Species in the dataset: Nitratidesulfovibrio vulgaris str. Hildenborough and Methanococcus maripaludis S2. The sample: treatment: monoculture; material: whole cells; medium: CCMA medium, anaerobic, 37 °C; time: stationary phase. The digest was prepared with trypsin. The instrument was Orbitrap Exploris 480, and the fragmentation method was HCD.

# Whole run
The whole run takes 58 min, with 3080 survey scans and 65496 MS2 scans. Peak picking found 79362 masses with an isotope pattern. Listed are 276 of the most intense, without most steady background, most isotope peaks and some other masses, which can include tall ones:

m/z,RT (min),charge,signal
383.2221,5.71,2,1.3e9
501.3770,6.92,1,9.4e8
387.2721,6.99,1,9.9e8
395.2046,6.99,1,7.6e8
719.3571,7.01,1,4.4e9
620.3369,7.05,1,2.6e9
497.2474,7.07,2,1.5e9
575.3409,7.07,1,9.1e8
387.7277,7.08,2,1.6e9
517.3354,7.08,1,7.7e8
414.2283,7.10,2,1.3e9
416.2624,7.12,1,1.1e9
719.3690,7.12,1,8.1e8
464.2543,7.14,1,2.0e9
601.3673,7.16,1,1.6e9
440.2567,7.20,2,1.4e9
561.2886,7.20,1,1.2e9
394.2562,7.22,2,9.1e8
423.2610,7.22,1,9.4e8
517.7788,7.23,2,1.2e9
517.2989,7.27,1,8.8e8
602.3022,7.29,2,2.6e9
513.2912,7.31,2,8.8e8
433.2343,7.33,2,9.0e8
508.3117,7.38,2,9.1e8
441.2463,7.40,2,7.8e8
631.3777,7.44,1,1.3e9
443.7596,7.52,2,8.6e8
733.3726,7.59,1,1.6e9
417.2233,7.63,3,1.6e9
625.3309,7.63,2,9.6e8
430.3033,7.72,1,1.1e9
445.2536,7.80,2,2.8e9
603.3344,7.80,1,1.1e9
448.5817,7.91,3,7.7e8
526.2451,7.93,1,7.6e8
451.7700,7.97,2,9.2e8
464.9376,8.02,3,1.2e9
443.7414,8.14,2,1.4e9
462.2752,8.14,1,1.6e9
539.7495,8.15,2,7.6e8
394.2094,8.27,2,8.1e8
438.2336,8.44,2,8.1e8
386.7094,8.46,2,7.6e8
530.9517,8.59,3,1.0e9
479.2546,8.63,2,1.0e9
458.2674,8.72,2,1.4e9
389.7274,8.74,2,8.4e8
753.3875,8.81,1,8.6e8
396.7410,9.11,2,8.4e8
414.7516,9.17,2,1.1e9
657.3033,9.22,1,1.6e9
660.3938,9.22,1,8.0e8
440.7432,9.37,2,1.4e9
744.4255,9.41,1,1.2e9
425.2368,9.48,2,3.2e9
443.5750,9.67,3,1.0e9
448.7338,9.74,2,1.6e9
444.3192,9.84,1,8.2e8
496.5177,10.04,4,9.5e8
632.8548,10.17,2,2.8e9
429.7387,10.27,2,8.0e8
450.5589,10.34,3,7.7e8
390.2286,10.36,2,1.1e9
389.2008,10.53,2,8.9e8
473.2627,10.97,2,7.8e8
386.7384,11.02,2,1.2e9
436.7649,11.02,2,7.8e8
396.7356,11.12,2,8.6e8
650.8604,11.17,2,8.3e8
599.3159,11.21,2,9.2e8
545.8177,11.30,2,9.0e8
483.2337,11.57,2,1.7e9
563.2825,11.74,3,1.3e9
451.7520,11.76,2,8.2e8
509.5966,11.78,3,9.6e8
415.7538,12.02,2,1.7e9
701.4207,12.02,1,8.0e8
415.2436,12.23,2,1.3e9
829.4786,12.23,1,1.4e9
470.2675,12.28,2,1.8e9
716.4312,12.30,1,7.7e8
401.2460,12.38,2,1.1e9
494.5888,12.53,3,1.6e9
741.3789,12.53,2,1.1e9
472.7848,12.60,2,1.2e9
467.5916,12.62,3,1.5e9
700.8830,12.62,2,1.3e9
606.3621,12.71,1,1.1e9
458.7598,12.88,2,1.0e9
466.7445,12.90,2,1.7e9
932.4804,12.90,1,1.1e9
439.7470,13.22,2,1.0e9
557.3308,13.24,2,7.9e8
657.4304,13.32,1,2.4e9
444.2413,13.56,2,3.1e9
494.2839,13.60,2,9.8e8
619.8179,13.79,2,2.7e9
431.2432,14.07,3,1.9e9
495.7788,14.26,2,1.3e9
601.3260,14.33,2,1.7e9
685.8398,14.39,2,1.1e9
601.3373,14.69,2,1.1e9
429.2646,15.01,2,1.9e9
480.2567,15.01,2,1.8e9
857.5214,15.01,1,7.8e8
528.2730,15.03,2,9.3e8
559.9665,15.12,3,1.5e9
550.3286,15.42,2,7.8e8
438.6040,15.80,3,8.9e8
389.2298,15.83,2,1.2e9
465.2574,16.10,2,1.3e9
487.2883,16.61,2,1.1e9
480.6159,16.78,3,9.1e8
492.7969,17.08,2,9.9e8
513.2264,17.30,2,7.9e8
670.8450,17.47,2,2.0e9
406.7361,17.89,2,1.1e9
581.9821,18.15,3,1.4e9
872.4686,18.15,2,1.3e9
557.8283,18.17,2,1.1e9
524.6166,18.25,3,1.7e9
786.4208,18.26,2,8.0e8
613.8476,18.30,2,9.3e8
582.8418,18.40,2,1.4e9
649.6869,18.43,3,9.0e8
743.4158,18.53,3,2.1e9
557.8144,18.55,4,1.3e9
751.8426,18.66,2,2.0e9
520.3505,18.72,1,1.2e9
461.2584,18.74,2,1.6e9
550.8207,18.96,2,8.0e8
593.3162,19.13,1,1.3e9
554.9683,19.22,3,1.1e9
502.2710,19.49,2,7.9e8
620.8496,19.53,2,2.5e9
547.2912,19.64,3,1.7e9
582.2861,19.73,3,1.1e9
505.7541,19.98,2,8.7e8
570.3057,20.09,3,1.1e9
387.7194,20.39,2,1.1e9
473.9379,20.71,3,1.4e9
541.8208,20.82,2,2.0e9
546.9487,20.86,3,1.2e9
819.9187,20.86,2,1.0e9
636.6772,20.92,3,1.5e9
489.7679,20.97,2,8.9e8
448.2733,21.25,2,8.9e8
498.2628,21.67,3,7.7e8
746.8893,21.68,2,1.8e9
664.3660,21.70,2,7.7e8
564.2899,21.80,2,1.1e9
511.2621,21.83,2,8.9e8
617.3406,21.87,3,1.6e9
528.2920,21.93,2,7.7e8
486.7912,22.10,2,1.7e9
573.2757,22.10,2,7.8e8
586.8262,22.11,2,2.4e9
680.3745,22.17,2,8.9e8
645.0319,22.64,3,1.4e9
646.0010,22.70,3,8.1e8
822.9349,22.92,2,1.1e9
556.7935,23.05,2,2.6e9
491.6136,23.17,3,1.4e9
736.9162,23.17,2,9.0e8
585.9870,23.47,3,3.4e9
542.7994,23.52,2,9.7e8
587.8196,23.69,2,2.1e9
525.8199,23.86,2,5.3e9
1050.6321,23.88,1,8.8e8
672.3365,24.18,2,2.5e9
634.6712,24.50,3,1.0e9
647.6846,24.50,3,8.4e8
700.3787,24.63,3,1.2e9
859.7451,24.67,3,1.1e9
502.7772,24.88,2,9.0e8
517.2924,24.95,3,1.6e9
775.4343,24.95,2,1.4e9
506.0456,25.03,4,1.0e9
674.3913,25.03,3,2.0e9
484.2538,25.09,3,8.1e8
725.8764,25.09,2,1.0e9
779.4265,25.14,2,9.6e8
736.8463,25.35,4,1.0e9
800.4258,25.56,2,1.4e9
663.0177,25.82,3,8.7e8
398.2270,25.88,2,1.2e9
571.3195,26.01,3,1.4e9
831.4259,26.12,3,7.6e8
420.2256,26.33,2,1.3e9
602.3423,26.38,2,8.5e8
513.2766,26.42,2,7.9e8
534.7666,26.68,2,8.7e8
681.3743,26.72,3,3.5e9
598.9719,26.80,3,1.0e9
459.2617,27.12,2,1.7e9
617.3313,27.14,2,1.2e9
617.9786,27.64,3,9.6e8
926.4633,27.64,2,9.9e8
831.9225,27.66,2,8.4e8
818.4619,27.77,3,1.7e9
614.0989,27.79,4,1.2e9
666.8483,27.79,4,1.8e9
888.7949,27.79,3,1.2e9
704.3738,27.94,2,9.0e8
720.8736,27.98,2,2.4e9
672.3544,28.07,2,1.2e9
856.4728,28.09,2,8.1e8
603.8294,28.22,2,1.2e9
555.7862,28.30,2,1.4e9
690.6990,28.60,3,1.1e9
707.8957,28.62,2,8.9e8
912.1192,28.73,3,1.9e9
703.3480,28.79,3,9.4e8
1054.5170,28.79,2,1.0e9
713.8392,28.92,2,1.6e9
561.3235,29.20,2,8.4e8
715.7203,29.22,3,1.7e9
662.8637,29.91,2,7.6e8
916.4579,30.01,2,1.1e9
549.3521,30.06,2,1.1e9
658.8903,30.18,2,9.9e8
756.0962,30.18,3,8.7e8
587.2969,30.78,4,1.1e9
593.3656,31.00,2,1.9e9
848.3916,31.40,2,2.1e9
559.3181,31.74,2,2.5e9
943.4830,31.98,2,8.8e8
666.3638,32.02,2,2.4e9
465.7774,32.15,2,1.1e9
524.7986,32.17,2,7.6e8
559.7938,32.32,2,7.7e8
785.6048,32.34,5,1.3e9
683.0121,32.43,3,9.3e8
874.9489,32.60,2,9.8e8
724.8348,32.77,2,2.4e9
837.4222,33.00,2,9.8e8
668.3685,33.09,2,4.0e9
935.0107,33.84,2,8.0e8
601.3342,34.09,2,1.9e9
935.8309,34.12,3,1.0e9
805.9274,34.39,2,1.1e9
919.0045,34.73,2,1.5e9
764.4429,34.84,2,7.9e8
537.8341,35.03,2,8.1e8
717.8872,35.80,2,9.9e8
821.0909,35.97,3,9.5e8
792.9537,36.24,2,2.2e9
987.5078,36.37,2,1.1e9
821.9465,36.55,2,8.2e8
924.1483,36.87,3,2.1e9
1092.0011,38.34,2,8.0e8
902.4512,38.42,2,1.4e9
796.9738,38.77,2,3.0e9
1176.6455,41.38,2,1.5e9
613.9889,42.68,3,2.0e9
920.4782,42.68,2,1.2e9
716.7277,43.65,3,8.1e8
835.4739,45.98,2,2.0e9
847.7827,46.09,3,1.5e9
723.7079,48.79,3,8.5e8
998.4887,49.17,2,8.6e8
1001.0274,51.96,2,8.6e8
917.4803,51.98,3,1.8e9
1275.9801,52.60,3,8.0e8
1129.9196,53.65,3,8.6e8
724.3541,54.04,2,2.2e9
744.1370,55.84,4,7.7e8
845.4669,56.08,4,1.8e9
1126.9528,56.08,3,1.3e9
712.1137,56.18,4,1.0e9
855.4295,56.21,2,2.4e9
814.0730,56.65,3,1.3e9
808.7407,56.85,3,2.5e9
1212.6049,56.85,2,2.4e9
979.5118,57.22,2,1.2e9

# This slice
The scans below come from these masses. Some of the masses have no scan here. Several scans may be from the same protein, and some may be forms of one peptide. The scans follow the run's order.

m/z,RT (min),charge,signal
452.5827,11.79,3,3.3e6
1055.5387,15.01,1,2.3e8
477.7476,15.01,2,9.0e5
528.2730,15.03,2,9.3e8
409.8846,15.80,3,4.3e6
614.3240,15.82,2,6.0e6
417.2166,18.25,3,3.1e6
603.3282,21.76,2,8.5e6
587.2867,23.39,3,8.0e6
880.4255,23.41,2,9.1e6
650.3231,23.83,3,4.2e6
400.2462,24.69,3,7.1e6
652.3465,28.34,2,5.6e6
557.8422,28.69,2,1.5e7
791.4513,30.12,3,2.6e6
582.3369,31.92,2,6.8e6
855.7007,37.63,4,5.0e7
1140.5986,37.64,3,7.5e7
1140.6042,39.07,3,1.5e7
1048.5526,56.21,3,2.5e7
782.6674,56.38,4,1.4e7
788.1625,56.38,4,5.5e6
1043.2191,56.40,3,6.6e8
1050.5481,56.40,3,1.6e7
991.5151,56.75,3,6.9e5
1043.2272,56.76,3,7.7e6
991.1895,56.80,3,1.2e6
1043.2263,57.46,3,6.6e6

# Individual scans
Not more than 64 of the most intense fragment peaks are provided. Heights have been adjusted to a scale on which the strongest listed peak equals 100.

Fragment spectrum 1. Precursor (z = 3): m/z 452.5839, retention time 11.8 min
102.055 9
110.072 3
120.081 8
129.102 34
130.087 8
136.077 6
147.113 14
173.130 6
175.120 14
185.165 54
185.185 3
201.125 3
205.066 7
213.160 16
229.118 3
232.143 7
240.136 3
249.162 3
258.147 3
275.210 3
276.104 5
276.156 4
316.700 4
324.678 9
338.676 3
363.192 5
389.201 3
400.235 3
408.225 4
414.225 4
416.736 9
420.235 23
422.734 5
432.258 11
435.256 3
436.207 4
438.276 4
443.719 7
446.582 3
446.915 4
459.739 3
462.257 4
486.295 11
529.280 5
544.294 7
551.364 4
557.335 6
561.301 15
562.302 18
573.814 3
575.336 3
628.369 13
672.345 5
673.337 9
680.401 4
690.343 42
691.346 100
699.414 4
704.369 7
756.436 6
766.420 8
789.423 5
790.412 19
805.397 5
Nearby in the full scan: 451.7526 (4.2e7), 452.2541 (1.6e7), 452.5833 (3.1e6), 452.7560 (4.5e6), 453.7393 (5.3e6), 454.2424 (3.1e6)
Proposed sequence: RKDEFELYKK
Confidence in the match: good, 90%
Source protein: Phosphoadenosine phosphosulphate reductase domain-containing protein (MMP1232, Q6LXW4)
Ion assignments: 102.055 = Imm-E, 120.081 = Imm-F, 129.102 = y1-18, 130.087 = y1-17, 136.077 = Imm-Y, 147.113 = y1, 275.210 = y2, 338.676 = b5^2, 400.235 = b3, 438.276 = y3, 446.582 = precursor-18^3, 446.915 = precursor-17^3, 459.739 = b7^2, 529.280 = b4, 551.364 = y4, 680.401 = y5, 805.397 = b6

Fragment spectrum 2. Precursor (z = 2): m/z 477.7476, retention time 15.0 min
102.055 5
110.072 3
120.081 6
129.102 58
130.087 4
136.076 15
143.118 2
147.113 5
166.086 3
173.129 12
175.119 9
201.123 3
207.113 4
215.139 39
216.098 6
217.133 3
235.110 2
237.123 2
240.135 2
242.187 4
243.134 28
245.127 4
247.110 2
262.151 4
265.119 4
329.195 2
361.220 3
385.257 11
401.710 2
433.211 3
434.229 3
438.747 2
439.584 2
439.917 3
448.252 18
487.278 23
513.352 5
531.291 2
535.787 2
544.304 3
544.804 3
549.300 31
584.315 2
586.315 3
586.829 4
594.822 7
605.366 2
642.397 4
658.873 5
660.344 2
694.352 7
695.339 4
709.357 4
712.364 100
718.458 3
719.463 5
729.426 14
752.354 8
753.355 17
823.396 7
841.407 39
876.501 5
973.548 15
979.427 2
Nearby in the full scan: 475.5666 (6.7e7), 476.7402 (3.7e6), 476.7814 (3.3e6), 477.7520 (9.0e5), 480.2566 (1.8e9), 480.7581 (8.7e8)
Proposed sequence: IEYTSVSR
Confidence in the match: firm, 99%
Source protein: A-type ATP synthase subunit B (atpB, Q6LYE6)
Ion assignments: 102.055 = Imm-E, 136.076 = Imm-Y, 175.119 = y1, 215.139 = a2, 237.123 = int YT-28, 243.134 = b2, 245.127 = y2-17, 247.110 = int YT-18, 262.151 = y2, 265.119 = int YT, 361.220 = y3, 448.252 = y4, 531.291 = y5-18, 549.300 = y5, 694.352 = y6-18, 695.339 = y6-17, 712.364 = y6, 823.396 = y7-18, 841.407 = y7

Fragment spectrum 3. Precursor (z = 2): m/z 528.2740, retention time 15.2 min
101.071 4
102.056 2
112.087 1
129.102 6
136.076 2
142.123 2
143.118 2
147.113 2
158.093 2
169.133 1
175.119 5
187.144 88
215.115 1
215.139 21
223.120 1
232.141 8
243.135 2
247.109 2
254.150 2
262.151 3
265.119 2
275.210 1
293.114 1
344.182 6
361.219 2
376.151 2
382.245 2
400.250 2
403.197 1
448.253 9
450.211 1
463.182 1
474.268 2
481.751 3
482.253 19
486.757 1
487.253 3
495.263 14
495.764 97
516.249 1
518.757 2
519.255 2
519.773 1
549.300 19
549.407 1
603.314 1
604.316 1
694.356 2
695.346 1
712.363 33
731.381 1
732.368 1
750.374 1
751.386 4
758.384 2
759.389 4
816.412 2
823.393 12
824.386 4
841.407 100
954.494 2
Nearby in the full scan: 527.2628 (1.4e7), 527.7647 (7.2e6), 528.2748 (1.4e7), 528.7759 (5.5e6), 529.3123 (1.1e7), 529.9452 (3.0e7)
Against scan 2, this peptide measures about 101.05 Da heavier. Shared peaks include scan 2's y1, y2, y3, y4, y5, y6 and y7. Moved by the same mass: scan 2's b2 to 344.182 (b3 here).
Proposed sequence: TIEYTSVSR
Confidence in the match: firm, 99%
Source protein: A-type ATP synthase subunit B (atpB, Q6LYE6)
Ion assignments: 102.056 = Imm-E, 112.087 = Imm-R-17, 136.076 = Imm-Y, 158.093 = y1-17, 175.119 = y1, 187.144 = a2, 215.139 = b2, 243.135 = int IE, 247.109 = int YT-18, 262.151 = y2, 265.119 = int YT, 293.114 = int EY, 344.182 = b3, 361.219 = y3, 448.253 = y4, 549.300 = y5, 694.356 = y6-18, 712.363 = y6, 823.393 = y7-18, 824.386 = y7-17, 841.407 = y7, 954.494 = y8

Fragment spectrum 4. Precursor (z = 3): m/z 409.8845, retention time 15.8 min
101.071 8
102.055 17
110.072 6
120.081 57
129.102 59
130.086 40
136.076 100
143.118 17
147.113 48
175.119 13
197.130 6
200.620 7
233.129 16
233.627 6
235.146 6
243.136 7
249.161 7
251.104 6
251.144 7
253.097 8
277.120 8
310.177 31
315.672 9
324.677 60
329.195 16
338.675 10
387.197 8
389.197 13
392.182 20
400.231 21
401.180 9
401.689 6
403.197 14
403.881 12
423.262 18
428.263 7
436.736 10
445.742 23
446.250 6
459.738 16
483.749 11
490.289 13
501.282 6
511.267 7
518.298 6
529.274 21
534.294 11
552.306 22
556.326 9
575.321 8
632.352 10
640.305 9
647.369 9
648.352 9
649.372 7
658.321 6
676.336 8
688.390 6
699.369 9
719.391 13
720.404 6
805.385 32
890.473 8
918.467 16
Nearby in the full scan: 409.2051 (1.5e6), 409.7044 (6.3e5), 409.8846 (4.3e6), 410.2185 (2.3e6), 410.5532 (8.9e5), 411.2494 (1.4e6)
Compared with scan 1, the neutral mass is about 128.10 Da lighter. Recurring here: scan 1's b3, b4, b5^2, b6, b7^2 and y1. Moved by the same mass: that scan's y3 to 310.177 (y2 here), y4 to 423.262 (y3 here), y5 to 552.306 (y4 here).
Proposed sequence: RKDEFELYK
Confidence in the match: firm, 99%
Source protein: Phosphoadenosine phosphosulphate reductase domain-containing protein (MMP1232, Q6LXW4)
Ion assignments: 102.055 = Imm-E, 120.081 = Imm-F, 129.102 = y1-18, 130.086 = y1-17, 136.076 = Imm-Y, 147.113 = y1, 200.620 = b3^2, 243.136 = int EL, 277.120 = int EF, 310.177 = y2, 338.675 = b5^2, 400.231 = b3, 403.197 = b6^2, 403.881 = precursor-18^3, 423.262 = y3, 459.738 = b7^2, 501.282 = a4, 511.267 = b4-18, 529.274 = b4, 534.294 = y4-18, 552.306 = y4, 699.369 = y5, 805.385 = b6, 890.473 = a7, 918.467 = b7

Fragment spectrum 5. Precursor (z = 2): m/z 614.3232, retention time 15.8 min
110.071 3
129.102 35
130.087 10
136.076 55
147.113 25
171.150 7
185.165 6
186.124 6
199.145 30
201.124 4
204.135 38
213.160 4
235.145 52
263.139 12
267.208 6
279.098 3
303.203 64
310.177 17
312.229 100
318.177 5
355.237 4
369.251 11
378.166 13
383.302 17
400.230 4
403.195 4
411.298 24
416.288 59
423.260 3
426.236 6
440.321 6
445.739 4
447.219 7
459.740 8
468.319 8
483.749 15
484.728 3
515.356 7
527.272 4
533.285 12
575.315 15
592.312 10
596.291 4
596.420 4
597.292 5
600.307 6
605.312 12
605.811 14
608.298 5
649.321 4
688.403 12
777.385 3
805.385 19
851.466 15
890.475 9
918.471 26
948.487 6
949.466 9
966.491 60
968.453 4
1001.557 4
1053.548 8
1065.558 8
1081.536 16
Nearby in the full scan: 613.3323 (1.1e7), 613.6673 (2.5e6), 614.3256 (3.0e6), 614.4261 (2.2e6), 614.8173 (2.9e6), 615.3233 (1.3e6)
The same neutral mass as scan 4, in a different charge state and at about the same time. The peaks in common include scan 4's b3, b6, b6^2, b7, b7^2, y1, y2 and y3.
Proposed sequence: RKDEFELYK
Confidence in the match: firm, 99%
Source protein: Phosphoadenosine phosphosulphate reductase domain-containing protein (MMP1232, Q6LXW4)
Ion assignments: 129.102 = y1-18, 130.087 = y1-17, 136.076 = Imm-Y, 147.113 = y1, 310.177 = y2, 400.230 = b3, 403.195 = b6^2, 423.260 = y3, 459.740 = b7^2, 527.272 = y8-18^2, 605.312 = precursor-18^2, 605.811 = precursor-17^2, 777.385 = a6, 805.385 = b6, 890.475 = a7, 918.471 = b7, 1081.536 = b8

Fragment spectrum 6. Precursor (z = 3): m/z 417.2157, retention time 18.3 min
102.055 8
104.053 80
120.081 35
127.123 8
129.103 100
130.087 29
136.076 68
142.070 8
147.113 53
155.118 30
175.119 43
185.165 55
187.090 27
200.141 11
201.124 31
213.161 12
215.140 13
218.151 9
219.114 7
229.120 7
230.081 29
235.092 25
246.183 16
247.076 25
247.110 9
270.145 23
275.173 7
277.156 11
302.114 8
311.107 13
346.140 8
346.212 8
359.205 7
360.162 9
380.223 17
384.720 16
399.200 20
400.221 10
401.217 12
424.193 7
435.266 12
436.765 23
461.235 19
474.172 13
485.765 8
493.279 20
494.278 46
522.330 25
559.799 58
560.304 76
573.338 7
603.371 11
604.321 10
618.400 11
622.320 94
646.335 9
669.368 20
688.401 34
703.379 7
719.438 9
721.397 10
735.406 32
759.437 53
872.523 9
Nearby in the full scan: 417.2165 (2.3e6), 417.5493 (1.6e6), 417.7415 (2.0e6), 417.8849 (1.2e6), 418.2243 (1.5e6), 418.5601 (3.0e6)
Proposed sequence: MMDIAKVENAK
Confidence in the match: firm, 99%
Source protein: Phosphoadenosine phosphosulphate reductase domain-containing protein (MMP1232, Q6LXW4)
Ion assignments: 102.055 = Imm-E, 104.053 = Imm-M, 129.103 = y1-18, 130.087 = y1-17, 147.113 = y1, 200.141 = y2-18, 201.124 = y2-17, 218.151 = y2, 235.092 = a2, 360.162 = int MDI, 380.223 = y7^2, 436.765 = y8^2, 461.235 = y4, 485.765 = y9-17^2, 494.278 = y9^2, 559.799 = y10^2, 560.304 = y5, 688.401 = y6, 759.437 = y7, 872.523 = y8

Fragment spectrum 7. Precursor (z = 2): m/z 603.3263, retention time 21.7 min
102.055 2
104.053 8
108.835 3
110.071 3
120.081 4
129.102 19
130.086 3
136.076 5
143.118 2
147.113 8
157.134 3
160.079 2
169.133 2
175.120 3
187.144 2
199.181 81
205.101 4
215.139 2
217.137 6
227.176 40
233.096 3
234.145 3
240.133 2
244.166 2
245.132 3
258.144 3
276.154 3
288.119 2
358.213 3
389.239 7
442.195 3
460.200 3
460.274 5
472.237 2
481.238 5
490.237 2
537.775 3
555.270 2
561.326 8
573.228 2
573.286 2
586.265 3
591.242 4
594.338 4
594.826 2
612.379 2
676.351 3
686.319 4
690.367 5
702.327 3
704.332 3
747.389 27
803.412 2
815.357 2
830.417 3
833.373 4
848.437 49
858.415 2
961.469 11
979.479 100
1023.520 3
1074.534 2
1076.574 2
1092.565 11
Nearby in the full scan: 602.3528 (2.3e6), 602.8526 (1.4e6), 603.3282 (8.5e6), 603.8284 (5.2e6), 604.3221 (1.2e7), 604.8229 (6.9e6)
Proposed sequence: IIMTGETALEK
Confidence in the match: firm, 99%
Source protein: Phosphoadenosine phosphosulphate reductase domain-containing protein (MMP1232, Q6LXW4)
Ion assignments: 102.055 = Imm-E, 104.053 = Imm-M, 129.102 = y1-18, 130.086 = y1-17, 147.113 = y1, 199.181 = a2, 205.101 = int MT-28, 217.137 = int IM-28, 227.176 = b2, 233.096 = int MT, 245.132 = int IM, 258.144 = y2-18, 276.154 = y2, 288.119 = int TGE, 358.213 = b3, 389.239 = y3, 460.274 = y4, 481.238 = y9-18^2, 490.237 = y9^2, 537.775 = y10-18^2, 561.326 = y5, 690.367 = y6, 747.389 = y7, 848.437 = y8, 961.469 = y9-18, 979.479 = y9, 1092.565 = y10

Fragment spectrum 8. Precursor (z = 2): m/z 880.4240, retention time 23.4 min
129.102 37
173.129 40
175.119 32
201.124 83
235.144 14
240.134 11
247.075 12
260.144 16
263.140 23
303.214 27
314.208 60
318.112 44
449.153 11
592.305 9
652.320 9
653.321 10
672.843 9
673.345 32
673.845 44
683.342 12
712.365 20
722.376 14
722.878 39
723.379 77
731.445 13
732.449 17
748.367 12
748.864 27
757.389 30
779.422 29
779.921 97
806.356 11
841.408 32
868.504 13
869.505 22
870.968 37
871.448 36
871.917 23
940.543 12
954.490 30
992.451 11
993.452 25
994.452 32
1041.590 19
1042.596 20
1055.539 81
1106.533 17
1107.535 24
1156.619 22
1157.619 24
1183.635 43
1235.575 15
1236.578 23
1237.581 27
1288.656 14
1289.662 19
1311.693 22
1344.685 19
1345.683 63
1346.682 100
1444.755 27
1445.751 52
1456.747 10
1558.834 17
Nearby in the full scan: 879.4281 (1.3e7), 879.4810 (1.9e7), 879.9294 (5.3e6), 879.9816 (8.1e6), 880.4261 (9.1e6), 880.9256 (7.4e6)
Relative to scan 3, this peptide measures about 704.30 Da heavier. Shared peaks include that scan's y1, y6, y7 and y8.
Proposed sequence: MDAMQKTIEYTSVSR
Confidence in the match: firm, 99%
Source protein: A-type ATP synthase subunit B (atpB, Q6LYE6)
Ion assignments: 175.119 = y1, 247.075 = b2, 318.112 = b3, 449.153 = b4, 712.365 = y6, 757.389 = y13^2, 806.356 = b7, 841.408 = y7, 871.917 = precursor-17^2, 954.490 = y8, 1055.539 = y9, 1183.635 = y10, 1311.693 = y11

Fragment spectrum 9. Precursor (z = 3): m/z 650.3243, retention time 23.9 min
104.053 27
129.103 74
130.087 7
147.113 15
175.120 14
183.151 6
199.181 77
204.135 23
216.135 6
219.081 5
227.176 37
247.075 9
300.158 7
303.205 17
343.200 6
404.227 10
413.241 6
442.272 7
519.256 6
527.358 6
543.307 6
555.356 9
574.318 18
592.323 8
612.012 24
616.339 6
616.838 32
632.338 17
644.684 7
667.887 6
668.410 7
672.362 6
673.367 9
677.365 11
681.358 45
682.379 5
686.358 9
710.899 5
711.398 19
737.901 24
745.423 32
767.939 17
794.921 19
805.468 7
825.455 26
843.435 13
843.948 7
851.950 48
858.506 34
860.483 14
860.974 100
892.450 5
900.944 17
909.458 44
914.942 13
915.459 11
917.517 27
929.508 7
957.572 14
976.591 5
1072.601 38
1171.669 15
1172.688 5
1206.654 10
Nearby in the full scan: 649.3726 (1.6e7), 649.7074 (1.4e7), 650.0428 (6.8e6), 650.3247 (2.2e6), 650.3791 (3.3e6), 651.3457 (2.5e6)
Proposed sequence: MDNNLEFRPWTQNKR
Confidence in the match: firm, 99%
Source protein: Phosphoadenosine phosphosulphate reductase domain-containing protein (MMP1232, Q6LXW4)
Ion assignments: 104.053 = Imm-M, 175.120 = y1, 219.081 = a2, 247.075 = b2, 543.307 = y8^2, 616.838 = y9^2, 672.362 = y10-18^2, 681.358 = y10^2, 737.901 = y11^2, 794.921 = y12^2, 843.435 = y13-17^2, 851.950 = y13^2, 900.944 = y14-17^2, 909.458 = y14^2, 929.508 = y7
Likely interfering peptide: KVDVIIIDTAGR, 2+, precursor 650.39. Ions: 343.200 = b3, 404.227 = y4, 519.256 = y5, 555.356 = b5, 632.338 = y6, 745.423 = y7, 858.506 = y8, 957.572 = y9, 1072.601 = y10, 1171.669 = y11

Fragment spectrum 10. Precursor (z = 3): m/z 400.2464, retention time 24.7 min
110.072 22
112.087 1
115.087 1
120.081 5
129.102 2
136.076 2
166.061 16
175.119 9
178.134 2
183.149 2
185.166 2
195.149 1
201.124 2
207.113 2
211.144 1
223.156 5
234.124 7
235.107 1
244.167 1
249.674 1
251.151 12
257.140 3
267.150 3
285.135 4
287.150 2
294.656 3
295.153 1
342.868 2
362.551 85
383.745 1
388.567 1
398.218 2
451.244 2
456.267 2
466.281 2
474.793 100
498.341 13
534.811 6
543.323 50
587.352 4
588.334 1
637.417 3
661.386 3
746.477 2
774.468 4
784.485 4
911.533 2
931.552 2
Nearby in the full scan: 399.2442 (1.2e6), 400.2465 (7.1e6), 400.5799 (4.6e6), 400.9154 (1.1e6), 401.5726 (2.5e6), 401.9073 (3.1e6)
Proposed sequence: IHFFRPLIR
Confidence in the match: firm, 99%
Source protein: Phosphoadenosine phosphosulphate reductase domain-containing protein (MMP1232, Q6LXW4)
Ion assignments: 110.072 = Imm-H, 112.087 = Imm-R-17, 120.081 = Imm-F, 175.119 = y1, 183.149 = int PL-28, 211.144 = int PL, 223.156 = a2, 249.674 = y4^2, 251.151 = b2, 257.140 = int HF-28, 285.135 = int HF, 362.551 = y8^3, 398.218 = b3, 451.244 = int FFR, 456.267 = b7^2, 466.281 = y7-17^2, 474.793 = y7^2, 498.341 = y4, 534.811 = y8-17^2, 543.323 = y8^2, 637.417 = y5-17, 784.485 = y6-17, 911.533 = b7, 931.552 = y7-17

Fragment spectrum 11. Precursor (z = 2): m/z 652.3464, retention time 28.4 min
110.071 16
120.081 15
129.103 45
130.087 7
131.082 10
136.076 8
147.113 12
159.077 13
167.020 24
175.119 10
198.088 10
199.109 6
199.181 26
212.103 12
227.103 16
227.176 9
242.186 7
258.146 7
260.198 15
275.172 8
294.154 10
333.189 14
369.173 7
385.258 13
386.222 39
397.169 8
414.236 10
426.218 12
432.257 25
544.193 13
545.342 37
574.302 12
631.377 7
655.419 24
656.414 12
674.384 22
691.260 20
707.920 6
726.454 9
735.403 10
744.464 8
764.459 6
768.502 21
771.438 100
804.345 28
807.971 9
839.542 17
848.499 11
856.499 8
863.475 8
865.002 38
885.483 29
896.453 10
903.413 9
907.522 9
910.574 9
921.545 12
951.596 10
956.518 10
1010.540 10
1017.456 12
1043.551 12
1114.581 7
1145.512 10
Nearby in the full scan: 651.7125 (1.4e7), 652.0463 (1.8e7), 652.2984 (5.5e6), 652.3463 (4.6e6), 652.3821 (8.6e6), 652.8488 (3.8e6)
Proposed sequence: VGHFDVFNLQK
Confidence in the match: firm, 99%
Source protein: Phosphoadenosine phosphosulphate reductase domain-containing protein (MMP1232, Q6LXW4)
Ion assignments: 110.071 = Imm-H, 120.081 = Imm-F, 129.103 = a2, 130.087 = y1-17, 147.113 = y1, 258.146 = y2-17, 275.172 = y2, 294.154 = b3, 574.302 = y9^2, 863.475 = y7, 1010.540 = y8
Likely interfering peptide: LKALASAIAASANPEIVSAR, 3+, precursor 651.71. Ions: 175.119 = y1, 242.186 = b2, 333.189 = y3, 432.257 = y4, 545.342 = y5, 655.419 = b7, 674.384 = y6, 768.502 = b8, 771.438 = y7, 839.542 = b9, 885.483 = y8, 910.574 = b10, 956.518 = y9, 1043.551 = y10

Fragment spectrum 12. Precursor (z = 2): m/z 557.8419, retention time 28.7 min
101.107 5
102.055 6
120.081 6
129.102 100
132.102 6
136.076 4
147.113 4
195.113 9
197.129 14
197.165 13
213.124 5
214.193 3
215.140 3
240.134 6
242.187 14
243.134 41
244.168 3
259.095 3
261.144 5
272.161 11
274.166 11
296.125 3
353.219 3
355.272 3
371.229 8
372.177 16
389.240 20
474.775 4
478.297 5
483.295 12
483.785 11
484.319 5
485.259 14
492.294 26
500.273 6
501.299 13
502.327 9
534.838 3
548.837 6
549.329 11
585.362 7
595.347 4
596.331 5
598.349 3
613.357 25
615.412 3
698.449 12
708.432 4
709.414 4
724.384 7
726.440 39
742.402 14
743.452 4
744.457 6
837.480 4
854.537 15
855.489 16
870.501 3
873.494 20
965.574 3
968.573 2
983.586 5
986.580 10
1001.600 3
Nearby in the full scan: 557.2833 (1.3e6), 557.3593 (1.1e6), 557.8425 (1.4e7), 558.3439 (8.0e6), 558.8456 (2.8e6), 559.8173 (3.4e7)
Proposed sequence: KIEEILKEI
Confidence in the match: fair, 75%
Also possible: KIEELLKEI (speculative, 25%)
Source protein: Phosphoadenosine phosphosulphate reductase domain-containing protein (MMP1232, Q6LXW4)
Ion assignments (top candidate): 101.107 = a1, 102.055 = Imm-E, 132.102 = y1, 214.193 = a2, 242.187 = b2, 243.134 = y2-18, 259.095 = int EE, 261.144 = y2, 353.219 = b3-18, 355.272 = int ILK, 371.229 = b3, 372.177 = int IEE, 389.240 = y3, 483.785 = b8-17^2, 484.319 = y4-18, 485.259 = int IEEI, 492.294 = b8^2, 500.273 = b4, 502.327 = y4, 548.837 = precursor-18^2, 549.329 = precursor-17^2, 585.362 = a5, 595.347 = b5-18, 596.331 = b5-17, 613.357 = b5, 615.412 = y5, 698.449 = a6, 708.432 = b6-18, 709.414 = b6-17, 726.440 = b6, 744.457 = y6, 854.537 = b7, 855.489 = y7-18, 873.494 = y7, 965.574 = b8-18, 968.573 = y8-18, 983.586 = b8, 986.580 = y8

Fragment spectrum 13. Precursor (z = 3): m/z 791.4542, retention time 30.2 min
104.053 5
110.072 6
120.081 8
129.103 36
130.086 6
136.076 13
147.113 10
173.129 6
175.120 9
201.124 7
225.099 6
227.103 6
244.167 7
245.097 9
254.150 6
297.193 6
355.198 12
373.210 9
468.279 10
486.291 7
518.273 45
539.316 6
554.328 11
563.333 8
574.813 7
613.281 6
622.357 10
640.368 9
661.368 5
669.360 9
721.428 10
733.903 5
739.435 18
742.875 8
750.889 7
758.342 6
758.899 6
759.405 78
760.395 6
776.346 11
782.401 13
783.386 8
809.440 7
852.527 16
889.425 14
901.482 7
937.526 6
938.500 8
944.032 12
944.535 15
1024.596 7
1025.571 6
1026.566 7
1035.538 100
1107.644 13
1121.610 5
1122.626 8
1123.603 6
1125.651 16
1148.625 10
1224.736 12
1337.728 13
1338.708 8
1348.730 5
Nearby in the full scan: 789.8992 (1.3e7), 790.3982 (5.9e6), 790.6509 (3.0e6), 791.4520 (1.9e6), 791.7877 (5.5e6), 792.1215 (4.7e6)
Proposed sequence: ASITLPAKEITVIPEEEKYLK
Confidence in the match: firm, 99%
Source protein: Phosphoadenosine phosphosulphate reductase domain-containing protein (MMP1232, Q6LXW4)
Ion assignments: 129.103 = y1-18, 130.086 = y1-17, 136.076 = Imm-Y, 147.113 = y1, 173.129 = int SI-28, 201.124 = int SI, 227.103 = int PE, 244.167 = a3, 254.150 = b3-18, 297.193 = int PAK, 355.198 = b4-18, 373.210 = b4, 468.279 = b5-18, 486.291 = b5, 518.273 = y8^2, 539.316 = int PAKEI, 554.328 = b11-18^2, 563.333 = b11^2, 574.813 = y9^2, 613.281 = int PEEEK, 640.368 = int PAKEIT, 776.346 = int PEEEKY, 809.440 = y6, 938.500 = y7, 944.032 = y16^2, 944.535 = y16^2 isotope, 1024.596 = b10, 1035.538 = y8, 1107.644 = y19^2, 1125.651 = b11, 1148.625 = y9, 1224.736 = b12, 1348.730 = y11

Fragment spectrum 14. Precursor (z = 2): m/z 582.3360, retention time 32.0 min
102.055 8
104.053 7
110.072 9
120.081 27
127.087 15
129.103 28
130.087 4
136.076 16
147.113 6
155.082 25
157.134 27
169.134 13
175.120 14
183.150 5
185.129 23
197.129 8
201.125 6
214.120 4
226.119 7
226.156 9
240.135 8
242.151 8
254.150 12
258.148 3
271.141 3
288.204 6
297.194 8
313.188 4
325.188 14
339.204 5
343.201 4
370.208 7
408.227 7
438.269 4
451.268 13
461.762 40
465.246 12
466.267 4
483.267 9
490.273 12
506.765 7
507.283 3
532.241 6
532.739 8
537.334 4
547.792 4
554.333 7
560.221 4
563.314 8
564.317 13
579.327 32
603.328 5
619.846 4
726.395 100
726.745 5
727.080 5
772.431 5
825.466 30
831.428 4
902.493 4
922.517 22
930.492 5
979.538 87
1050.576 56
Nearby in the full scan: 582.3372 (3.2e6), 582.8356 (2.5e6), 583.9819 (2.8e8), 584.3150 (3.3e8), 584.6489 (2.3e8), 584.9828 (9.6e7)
Proposed sequence: IAGPVFQYIR
Confidence in the match: firm, 99%
Source protein: Phosphoadenosine phosphosulphate reductase domain-containing protein (MMP1232, Q6LXW4)
Ion assignments: 120.081 = Imm-F, 127.087 = int GP-28, 136.076 = Imm-Y, 155.082 = int GP, 157.134 = a2, 169.134 = int PV-28, 175.120 = y1, 185.129 = b2, 197.129 = int PV, 226.119 = int AGP, 242.151 = b3, 254.150 = int GPV, 288.204 = y2, 325.188 = int AGPV, 339.204 = b4, 438.269 = b5, 451.268 = y3, 461.762 = y7^2, 490.273 = y8^2, 579.327 = y4, 726.395 = y5, 825.466 = y6, 922.517 = y7, 979.538 = y8, 1050.576 = y9

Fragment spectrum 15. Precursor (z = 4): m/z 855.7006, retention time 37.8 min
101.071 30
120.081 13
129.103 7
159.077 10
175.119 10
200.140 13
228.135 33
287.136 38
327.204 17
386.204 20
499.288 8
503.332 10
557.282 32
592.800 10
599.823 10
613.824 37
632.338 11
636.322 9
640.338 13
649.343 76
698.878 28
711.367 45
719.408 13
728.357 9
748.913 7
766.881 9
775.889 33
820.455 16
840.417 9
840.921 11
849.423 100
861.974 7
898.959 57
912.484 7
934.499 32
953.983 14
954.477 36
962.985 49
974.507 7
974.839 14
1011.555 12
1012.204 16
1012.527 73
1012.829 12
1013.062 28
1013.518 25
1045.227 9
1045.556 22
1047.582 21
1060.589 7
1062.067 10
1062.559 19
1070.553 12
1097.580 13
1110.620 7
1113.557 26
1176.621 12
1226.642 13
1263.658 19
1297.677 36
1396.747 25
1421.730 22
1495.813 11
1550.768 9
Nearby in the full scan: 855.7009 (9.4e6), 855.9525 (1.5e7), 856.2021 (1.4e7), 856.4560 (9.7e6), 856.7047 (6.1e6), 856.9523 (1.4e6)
Proposed sequence: TGQVLEAREEIAVVQVFEGTSELNTSETKVR
Confidence in the match: firm, 99%
Source protein: A-type ATP synthase subunit B (atpB, Q6LYE6)
Ion assignments: 101.071 = Imm-Q, 120.081 = Imm-F, 159.077 = b2, 175.119 = y1, 200.140 = int QV-28, 228.135 = int QV, 287.136 = b3, 327.204 = int VVQ, 386.204 = b4, 499.288 = b5, 503.332 = y4, 557.282 = b10^2, 613.824 = b11^2, 632.338 = y11^2, 640.338 = b12-18^2, 649.343 = b12^2, 698.878 = b13^2, 711.367 = y13^2, 719.408 = y6, 766.881 = y14-18^2, 775.889 = y14^2, 820.455 = y7, 840.417 = y15-18^2, 840.921 = y15-18^2 isotope, 849.423 = y15^2, 861.974 = b16^2, 898.959 = y16^2, 934.499 = y8, 953.983 = y17-18^2, 954.477 = y17-17^2, 962.985 = y17^2, 974.507 = y26^3, 974.839 = y26^3 isotope, 1012.204 = y27^3, 1012.527 = y18^2, 1045.227 = y28^3, 1045.556 = y28^3 isotope, 1047.582 = y9, 1070.553 = b20-17^2, 1097.580 = y20^2, 1113.557 = b10, 1176.621 = y10, 1226.642 = b11, 1263.658 = y11, 1297.677 = b12, 1396.747 = b13, 1421.730 = y13, 1495.813 = b14, 1550.768 = y14

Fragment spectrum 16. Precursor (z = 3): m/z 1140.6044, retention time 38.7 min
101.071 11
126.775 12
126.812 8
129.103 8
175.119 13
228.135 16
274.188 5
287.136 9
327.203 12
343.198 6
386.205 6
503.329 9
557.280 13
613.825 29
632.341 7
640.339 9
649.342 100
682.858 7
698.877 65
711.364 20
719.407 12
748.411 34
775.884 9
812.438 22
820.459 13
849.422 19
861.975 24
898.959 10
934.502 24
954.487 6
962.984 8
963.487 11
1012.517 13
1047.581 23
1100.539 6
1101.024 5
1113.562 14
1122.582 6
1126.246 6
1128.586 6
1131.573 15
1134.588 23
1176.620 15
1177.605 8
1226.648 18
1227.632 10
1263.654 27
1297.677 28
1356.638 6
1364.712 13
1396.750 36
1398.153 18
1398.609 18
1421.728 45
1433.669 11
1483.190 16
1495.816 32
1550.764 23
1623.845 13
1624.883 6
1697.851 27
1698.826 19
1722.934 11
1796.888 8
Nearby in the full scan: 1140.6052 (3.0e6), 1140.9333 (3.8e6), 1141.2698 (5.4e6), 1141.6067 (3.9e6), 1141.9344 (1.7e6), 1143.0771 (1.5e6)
The same neutral mass as scan 15, in a different charge state. Recurring here: scan 15's y13, y13^2, y14, y14^2, y15^2, y16^2, y17^2 and y18^2.
Proposed sequence: TGQVLEAREEIAVVQVFEGTSELNTSETKVR
Confidence in the match: firm, 99%
Source protein: A-type ATP synthase subunit B (atpB, Q6LYE6)
Ion assignments: 101.071 = Imm-Q, 175.119 = y1, 228.135 = int QV, 274.188 = y2, 287.136 = b3, 327.203 = int VVQ, 386.205 = b4, 503.329 = y4, 557.280 = b10^2, 613.825 = b11^2, 632.341 = y11^2, 640.339 = b12-18^2, 649.342 = b12^2, 682.858 = y12^2, 698.877 = b13^2, 711.364 = y13^2, 719.407 = y6, 748.411 = b14^2, 775.884 = y14^2, 812.438 = b15^2, 820.459 = y7, 849.422 = y15^2, 861.975 = b16^2, 898.959 = y16^2, 934.502 = y8, 954.487 = y17-17^2, 962.984 = y17^2, 963.487 = y17^2 isotope, 1012.517 = y18^2, 1047.581 = y9, 1113.562 = b10, 1122.582 = b21^2, 1134.588 = precursor-18^3, 1176.620 = y10, 1226.648 = b11, 1263.654 = y11, 1297.677 = b12, 1364.712 = y12, 1396.750 = b13, 1421.728 = y13, 1495.816 = b14, 1550.764 = y14, 1697.851 = y15, 1722.934 = b16, 1796.888 = y16

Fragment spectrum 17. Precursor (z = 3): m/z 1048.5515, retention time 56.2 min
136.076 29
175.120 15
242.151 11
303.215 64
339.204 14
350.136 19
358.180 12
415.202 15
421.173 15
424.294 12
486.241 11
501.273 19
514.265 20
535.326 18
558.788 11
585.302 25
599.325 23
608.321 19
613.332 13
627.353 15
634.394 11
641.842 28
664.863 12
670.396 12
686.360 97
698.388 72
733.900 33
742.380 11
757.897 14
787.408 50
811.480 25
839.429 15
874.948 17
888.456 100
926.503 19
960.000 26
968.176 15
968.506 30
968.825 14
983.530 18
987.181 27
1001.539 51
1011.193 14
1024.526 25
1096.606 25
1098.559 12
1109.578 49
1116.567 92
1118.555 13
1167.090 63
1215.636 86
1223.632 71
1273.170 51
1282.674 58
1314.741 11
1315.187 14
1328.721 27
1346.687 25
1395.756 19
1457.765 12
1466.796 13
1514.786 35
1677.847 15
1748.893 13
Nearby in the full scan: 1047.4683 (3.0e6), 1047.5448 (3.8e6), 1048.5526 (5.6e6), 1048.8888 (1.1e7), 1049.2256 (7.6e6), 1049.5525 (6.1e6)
Proposed sequence: IAGPLM(ox)VIDGIEGIAYGEIVDITTPNGDKR
Confidence in the match: firm, 99%
Source protein: A-type ATP synthase subunit B (atpB, Q6LYE6)
Ion assignments: 136.076 = Imm-Y, 175.120 = y1, 242.151 = b3, 303.215 = y2, 339.204 = b4, 350.136 = int YGE, 358.180 = int PLM(ox), 415.202 = int GPLM(ox), 421.173 = int AYGE, 501.273 = y9^2, 535.326 = b6-64, 558.788 = y10^2, 599.325 = b6, 608.321 = y11^2, 634.394 = b7-64, 664.863 = y12^2, 670.396 = a7, 686.360 = y6, 698.388 = b7, 757.897 = y14^2, 787.408 = y7, 811.480 = b8, 839.429 = y15^2, 874.948 = y16^2, 888.456 = y8, 926.503 = b9, 960.000 = y18^2, 968.176 = y27^3, 968.506 = y27^3 isotope, 983.530 = b10, 987.181 = y28^3, 1001.539 = y9, 1024.526 = y19^2, 1096.606 = b11, 1098.559 = y10-18, 1109.578 = y21^2, 1116.567 = y10, 1167.090 = y22^2, 1215.636 = y11, 1223.632 = y23^2, 1273.170 = y24^2, 1282.674 = b13, 1328.721 = y12, 1346.687 = y25^2, 1395.756 = b14, 1457.765 = y13, 1466.796 = b15, 1514.786 = y14, 1677.847 = y15, 1748.893 = y16

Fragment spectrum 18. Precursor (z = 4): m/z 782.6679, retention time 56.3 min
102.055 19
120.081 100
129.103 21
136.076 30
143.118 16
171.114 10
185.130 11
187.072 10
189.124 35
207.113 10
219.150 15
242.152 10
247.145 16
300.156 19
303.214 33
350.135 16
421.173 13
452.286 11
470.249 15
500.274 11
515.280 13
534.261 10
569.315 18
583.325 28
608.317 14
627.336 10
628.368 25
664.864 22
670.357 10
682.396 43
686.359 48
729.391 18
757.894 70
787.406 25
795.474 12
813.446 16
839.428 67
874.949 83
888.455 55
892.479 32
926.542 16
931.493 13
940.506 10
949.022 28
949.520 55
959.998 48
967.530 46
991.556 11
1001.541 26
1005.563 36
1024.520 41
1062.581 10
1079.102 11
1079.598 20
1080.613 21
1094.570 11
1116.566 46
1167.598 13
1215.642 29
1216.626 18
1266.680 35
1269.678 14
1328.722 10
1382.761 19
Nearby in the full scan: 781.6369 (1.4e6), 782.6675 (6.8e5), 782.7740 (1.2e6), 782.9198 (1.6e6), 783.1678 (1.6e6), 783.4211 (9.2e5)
Relative to scan 17, the neutral mass is about 15.99 Da lighter. Recurring here: scan 17's y11^2, y12, y12^2, y14^2, y15^2, y16^2, y18^2 and y19^2. Shifted by that mass: that scan's b6 to 583.325, b7 to 682.396, b8 to 795.474, b10 to 967.530, b11 to 1080.613.
Proposed sequence: IAGPLMVIDGIEGIAYGEIVDITTPNGDKR
Confidence in the match: firm, 99%
Source protein: A-type ATP synthase subunit B (atpB, Q6LYE6)
Ion assignments: 102.055 = Imm-E, 136.076 = Imm-Y, 143.118 = int GI-28, 171.114 = int GI, 185.130 = b2, 187.072 = int EG, 242.152 = b3, 300.156 = int GIE, 303.214 = y2, 350.135 = int YGE, 421.173 = int AYGE, 452.286 = b5, 583.325 = b6, 608.317 = y11^2, 664.864 = y12^2, 682.396 = b7, 686.359 = y6, 729.391 = y13^2, 757.894 = y14^2, 787.406 = y7, 795.474 = b8, 839.428 = y15^2, 874.949 = y16^2, 888.455 = y8, 931.493 = y17^2, 949.520 = b10-18, 959.998 = y18^2, 967.530 = b10, 1001.541 = y9, 1024.520 = y19^2, 1080.613 = b11, 1116.566 = y10, 1215.642 = y11, 1266.680 = b13, 1328.722 = y12

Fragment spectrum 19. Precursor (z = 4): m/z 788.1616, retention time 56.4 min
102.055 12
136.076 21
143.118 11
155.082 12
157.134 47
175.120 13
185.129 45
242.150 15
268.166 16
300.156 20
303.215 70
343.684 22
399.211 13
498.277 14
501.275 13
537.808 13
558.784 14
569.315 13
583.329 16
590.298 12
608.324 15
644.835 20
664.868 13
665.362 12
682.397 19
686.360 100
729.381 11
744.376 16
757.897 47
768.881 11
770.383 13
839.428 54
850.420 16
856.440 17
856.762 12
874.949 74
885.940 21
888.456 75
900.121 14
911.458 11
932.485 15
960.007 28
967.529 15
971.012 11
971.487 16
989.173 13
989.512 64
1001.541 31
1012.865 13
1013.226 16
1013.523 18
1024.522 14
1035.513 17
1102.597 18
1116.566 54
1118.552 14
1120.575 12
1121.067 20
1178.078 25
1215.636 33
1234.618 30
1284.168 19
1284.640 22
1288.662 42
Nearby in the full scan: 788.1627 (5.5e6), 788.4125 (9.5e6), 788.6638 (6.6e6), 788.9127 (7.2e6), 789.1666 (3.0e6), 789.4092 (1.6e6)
Compared with scan 18, this peptide measures about 21.97 Da heavier. Shared peaks include scan 18's y11, y11^2, y12^2, y13^2, y14^2, y15^2, y16^2 and y18^2. Shifted by that mass, divided by the ion's charge: scan 18's b13 to 1288.662, y19^2 to 1035.513.
Proposed sequence: IAGPLMVIDGIEGIAYGEIVDITTPNGDKR and a sodium ion in place of a proton (+21.982 Da), position not fixed by the fragments
Confidence in the match: good, 90%
Source protein: A-type ATP synthase subunit B (atpB, Q6LYE6)
Ion assignments: 102.055 = Imm-E, 136.076 = Imm-Y, 155.082 = int GP, 157.134 = a2, 175.120 = y1, 185.129 = b2, 242.150 = b3, 268.166 = int GPL, 300.156 = int GEI, 303.215 = y2, 343.684 = y6^2, 501.275 = y9^2, 558.784 = y10^2, 583.329 = b6, 608.324 = y11^2, 664.868 = y12^2, 682.397 = b7, 686.360 = y6, 729.381 = y13^2, 757.897 = y14^2, 770.383 = y7-17, 839.428 = y15^2, 856.440 = y24^3, 874.949 = y16^2, 888.456 = y8, 900.121 = y25^3, 960.007 = y18^2, 967.529 = b10, 989.173 = y28^3, 1001.541 = y9, 1035.513 = y19^2, 1116.566 = y10, 1120.575 = y21^2, 1121.067 = y21^2 isotope, 1178.078 = y22^2, 1215.636 = y11, 1234.618 = y23^2, 1288.662 = b13

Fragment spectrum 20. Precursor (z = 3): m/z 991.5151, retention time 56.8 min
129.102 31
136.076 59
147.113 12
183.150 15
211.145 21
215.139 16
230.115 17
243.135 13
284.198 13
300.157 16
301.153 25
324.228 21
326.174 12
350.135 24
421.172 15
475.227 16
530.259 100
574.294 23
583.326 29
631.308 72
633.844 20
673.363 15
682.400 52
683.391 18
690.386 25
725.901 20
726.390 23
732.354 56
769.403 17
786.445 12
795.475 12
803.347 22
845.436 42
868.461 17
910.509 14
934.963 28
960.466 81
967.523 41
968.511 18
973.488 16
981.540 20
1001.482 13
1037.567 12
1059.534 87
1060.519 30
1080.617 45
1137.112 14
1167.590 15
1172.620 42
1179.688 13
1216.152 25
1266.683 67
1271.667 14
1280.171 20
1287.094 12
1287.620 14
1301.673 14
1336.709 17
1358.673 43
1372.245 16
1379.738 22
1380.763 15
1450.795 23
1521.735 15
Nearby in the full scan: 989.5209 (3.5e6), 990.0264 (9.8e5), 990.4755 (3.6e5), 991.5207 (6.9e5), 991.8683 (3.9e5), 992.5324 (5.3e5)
Proposed sequence: IAGPLMVIDGIEGIAYGEIVDITTPNGDK at M+1
Confidence in the match: firm, 99%
Source protein: A-type ATP synthase subunit B (atpB, Q6LYE6)
Ion assignments: 129.102 = y1-18, 136.076 = Imm-Y, 147.113 = y1, 183.150 = int PL-28, 211.145 = int PL, 215.139 = int IT, 243.135 = int IE, 300.157 = int GIE, 301.153 = y3-18, 350.135 = int YGE, 421.172 = int AYGE, 530.259 = y5, 583.326 = b6, 631.308 = y6, 682.400 = b7, 732.354 = y7, 795.475 = b8, 845.436 = y8, 910.509 = b9, 960.466 = y9, 967.523 = b10, 1059.534 = y10, 1080.617 = b11, 1172.620 = y11, 1266.683 = b13, 1301.673 = y12, 1358.673 = y13, 1450.795 = b15, 1521.735 = y14

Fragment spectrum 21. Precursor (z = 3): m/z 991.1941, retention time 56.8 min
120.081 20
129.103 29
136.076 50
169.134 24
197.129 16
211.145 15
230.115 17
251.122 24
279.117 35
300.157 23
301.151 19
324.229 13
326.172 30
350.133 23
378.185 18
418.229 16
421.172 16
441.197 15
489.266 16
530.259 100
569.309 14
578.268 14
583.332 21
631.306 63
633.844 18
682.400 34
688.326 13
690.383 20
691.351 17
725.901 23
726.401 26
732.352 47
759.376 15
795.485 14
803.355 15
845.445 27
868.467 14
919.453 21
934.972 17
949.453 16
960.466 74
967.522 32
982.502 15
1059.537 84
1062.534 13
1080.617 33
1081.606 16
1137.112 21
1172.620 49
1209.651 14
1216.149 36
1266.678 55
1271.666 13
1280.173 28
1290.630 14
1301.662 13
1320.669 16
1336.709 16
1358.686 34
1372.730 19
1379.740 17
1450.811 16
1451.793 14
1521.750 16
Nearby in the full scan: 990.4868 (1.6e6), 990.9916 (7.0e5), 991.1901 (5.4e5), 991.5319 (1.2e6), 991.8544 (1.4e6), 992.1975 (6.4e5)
Against scan 18, the neutral mass is about 156.08 Da lighter. The peaks in common include that scan's b6, b7, b8, b10, b11 and b13. Moved by the same mass: that scan's y9 to 845.445 (y8 here), y10 to 960.466 (y9 here), y11 to 1059.537 (y10 here), y12 to 1172.620 (y11 here).
Proposed sequence: IAGPLMVIDGIEGIAYGEIVDITTPNGDK
Confidence in the match: good, 90%
Source protein: A-type ATP synthase subunit B (atpB, Q6LYE6)
Ion assignments: 129.103 = y1-18, 136.076 = Imm-Y, 211.145 = int PL, 300.157 = int GIE, 301.151 = y3-18, 350.133 = int YGE, 421.172 = int AYGE, 530.259 = y5, 583.332 = b6, 631.306 = y6, 682.400 = b7, 732.352 = y7, 795.485 = b8, 845.445 = y8, 960.466 = y9, 967.522 = b10, 1059.537 = y10, 1080.617 = b11, 1172.620 = y11, 1209.651 = b12, 1266.678 = b13, 1301.662 = y12, 1358.686 = y13, 1450.811 = b15, 1521.750 = y14

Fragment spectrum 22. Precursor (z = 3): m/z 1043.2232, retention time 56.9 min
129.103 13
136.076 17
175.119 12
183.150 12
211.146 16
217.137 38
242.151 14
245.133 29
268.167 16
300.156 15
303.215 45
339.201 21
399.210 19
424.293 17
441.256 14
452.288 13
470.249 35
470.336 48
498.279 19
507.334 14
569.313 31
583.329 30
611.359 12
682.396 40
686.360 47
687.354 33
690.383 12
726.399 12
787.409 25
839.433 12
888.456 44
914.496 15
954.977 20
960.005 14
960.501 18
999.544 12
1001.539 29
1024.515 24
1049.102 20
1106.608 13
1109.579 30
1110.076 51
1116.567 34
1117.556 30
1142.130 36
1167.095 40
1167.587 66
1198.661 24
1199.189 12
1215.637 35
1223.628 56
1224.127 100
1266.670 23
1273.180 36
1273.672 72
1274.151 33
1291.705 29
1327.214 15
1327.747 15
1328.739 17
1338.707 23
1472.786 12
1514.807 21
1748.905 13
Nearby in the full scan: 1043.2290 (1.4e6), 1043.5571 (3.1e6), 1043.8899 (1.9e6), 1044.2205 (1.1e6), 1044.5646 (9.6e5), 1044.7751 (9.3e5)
The same neutral mass as scan 18, at another charge. Shared peaks include that scan's y8, y9, y10, y11, y12, y15^2, y18^2 and y19^2.
Proposed sequence: IAGPLMVIDGIEGIAYGEIVDITTPNGDKR
Confidence in the match: firm, 99%
Source protein: A-type ATP synthase subunit B (atpB, Q6LYE6)
Ion assignments: 136.076 = Imm-Y, 175.119 = y1, 183.150 = int PL-28, 211.146 = int PL, 217.137 = int LM-28, 242.151 = b3, 245.133 = int LM, 268.167 = int GPL, 300.156 = int GIE, 303.215 = y2, 339.201 = b4, 399.210 = int GPLM, 424.293 = a5, 441.256 = int PLMV, 452.288 = b5, 583.329 = b6, 682.396 = b7, 686.360 = y6, 787.409 = y7, 839.433 = y15^2, 888.456 = y8, 960.005 = y18^2, 960.501 = y18^2 isotope, 1001.539 = y9, 1024.515 = y19^2, 1109.579 = y21^2, 1110.076 = y21^2 isotope, 1116.567 = y10, 1167.095 = y22^2, 1167.587 = y22^2 isotope, 1215.637 = y11, 1223.628 = y23^2, 1224.127 = y23^2 isotope, 1266.670 = b13, 1273.180 = y24^2, 1273.672 = y24^2 isotope, 1328.739 = y12, 1338.707 = y25^2, 1514.807 = y14, 1748.905 = y16

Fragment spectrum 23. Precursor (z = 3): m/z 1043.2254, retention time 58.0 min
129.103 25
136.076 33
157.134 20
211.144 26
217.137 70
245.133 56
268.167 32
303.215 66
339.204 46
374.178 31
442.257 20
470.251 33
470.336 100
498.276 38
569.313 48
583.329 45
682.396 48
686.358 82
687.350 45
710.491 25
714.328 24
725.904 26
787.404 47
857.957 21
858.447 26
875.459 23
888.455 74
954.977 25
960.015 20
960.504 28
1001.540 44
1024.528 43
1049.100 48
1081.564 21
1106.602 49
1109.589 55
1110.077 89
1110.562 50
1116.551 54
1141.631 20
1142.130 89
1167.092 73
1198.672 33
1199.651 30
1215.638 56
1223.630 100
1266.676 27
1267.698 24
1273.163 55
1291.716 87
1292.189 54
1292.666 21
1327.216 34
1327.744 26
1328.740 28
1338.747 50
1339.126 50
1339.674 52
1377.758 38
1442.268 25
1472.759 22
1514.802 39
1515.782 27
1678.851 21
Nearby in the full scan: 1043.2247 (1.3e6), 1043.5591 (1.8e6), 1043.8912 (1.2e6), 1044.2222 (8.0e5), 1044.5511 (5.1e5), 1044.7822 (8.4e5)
Same precursor as scan 22. The peaks in common include that scan's y12, y14, y18^2, y19^2, y21^2, y22^2, y23^2 and y24^2.
Proposed sequence: IAGPLMVIDGIEGIAYGEIVDITTPNGDKR
Confidence in the match: firm, 99%
Source protein: A-type ATP synthase subunit B (atpB, Q6LYE6)
Ion assignments: 136.076 = Imm-Y, 157.134 = a2, 268.167 = int GPL, 303.215 = y2, 339.204 = b4, 583.329 = b6, 682.396 = b7, 686.358 = y6, 787.404 = y7, 888.455 = y8, 960.015 = y18^2, 1001.540 = y9, 1024.528 = y19^2, 1109.589 = y21^2, 1116.551 = y10, 1167.092 = y22^2, 1215.638 = y11, 1223.630 = y23^2, 1266.676 = b13, 1273.163 = y24^2, 1328.740 = y12, 1514.802 = y14

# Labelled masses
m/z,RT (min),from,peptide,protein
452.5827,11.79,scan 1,RKDEFELYKK,Phosphoadenosine phosphosulphate reductase domain-containing protein (Q6LXW4)
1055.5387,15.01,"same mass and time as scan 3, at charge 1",TIEYTSVSR,atpB
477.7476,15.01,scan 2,IEYTSVSR,atpB
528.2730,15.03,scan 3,TIEYTSVSR,atpB
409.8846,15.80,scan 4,RKDEFELYK,Phosphoadenosine phosphosulphate reductase domain-containing protein (Q6LXW4)
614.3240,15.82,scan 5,RKDEFELYK,Phosphoadenosine phosphosulphate reductase domain-containing protein (Q6LXW4)
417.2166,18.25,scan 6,MMDIAKVENAK,Phosphoadenosine phosphosulphate reductase domain-containing protein (Q6LXW4)
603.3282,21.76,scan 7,IIMTGETALEK,Phosphoadenosine phosphosulphate reductase domain-containing protein (Q6LXW4)
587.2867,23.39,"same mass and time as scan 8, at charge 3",MDAMQKTIEYTSVSR,atpB
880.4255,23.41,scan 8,MDAMQKTIEYTSVSR,atpB
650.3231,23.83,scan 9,MDNNLEFRPWTQNKR,Phosphoadenosine phosphosulphate reductase domain-containing protein (Q6LXW4)
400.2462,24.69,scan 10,IHFFRPLIR,Phosphoadenosine phosphosulphate reductase domain-containing protein (Q6LXW4)
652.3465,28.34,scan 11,VGHFDVFNLQK,Phosphoadenosine phosphosulphate reductase domain-containing protein (Q6LXW4)
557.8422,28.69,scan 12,KIEEILKEI (I or L uncertain),Phosphoadenosine phosphosulphate reductase domain-containing protein (Q6LXW4)
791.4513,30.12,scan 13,ASITLPAKEITVIPEEEKYLK,Phosphoadenosine phosphosulphate reductase domain-containing protein (Q6LXW4)
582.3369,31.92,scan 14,IAGPVFQYIR,Phosphoadenosine phosphosulphate reductase domain-containing protein (Q6LXW4)
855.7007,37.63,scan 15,TGQVLEAREEIAVVQVFEGTSELNTSETKVR,atpB
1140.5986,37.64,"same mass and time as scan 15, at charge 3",TGQVLEAREEIAVVQVFEGTSELNTSETKVR,atpB
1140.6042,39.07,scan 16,TGQVLEAREEIAVVQVFEGTSELNTSETKVR,atpB
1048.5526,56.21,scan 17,IAGPLM(ox)VIDGIEGIAYGEIVDITTPNGDKR,atpB
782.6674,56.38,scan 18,IAGPLMVIDGIEGIAYGEIVDITTPNGDKR,atpB
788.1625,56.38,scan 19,IAGPLMVIDGIEGIAYGEIVDITTPNGDKR with a sodium ion in place of a proton (+21.982 Da); the site is not settled,atpB
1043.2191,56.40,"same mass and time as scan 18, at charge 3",IAGPLMVIDGIEGIAYGEIVDITTPNGDKR,atpB
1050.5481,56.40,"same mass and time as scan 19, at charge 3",IAGPLMVIDGIEGIAYGEIVDITTPNGDKR + a sodium ion in place of a proton (+21.982 Da) (site open),atpB
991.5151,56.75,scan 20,IAGPLMVIDGIEGIAYGEIVDITTPNGDK at M+1,atpB
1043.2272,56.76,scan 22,IAGPLMVIDGIEGIAYGEIVDITTPNGDKR,atpB
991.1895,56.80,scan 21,IAGPLMVIDGIEGIAYGEIVDITTPNGDK,atpB
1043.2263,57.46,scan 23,IAGPLMVIDGIEGIAYGEIVDITTPNGDKR,atpB

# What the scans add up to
- Scans 1, 4, 5, 6, 7, 9, 10, 11, 12, 13 and 14: 10 peptides of Phosphoadenosine phosphosulphate reductase domain-containing protein (MMP1232, Q6LXW4). These scans cover residues 1-15, 128-159, 167-176, 188-207 and 267-296 of its 296 residues.
- Scans 2, 3, 8, 15, 16, 17, 18, 19, 20, 21, 22 and 23: 6 peptides of A-type ATP synthase subunit B (atpB, Q6LYE6). These scans cover residues 1-76 of its 462 residues.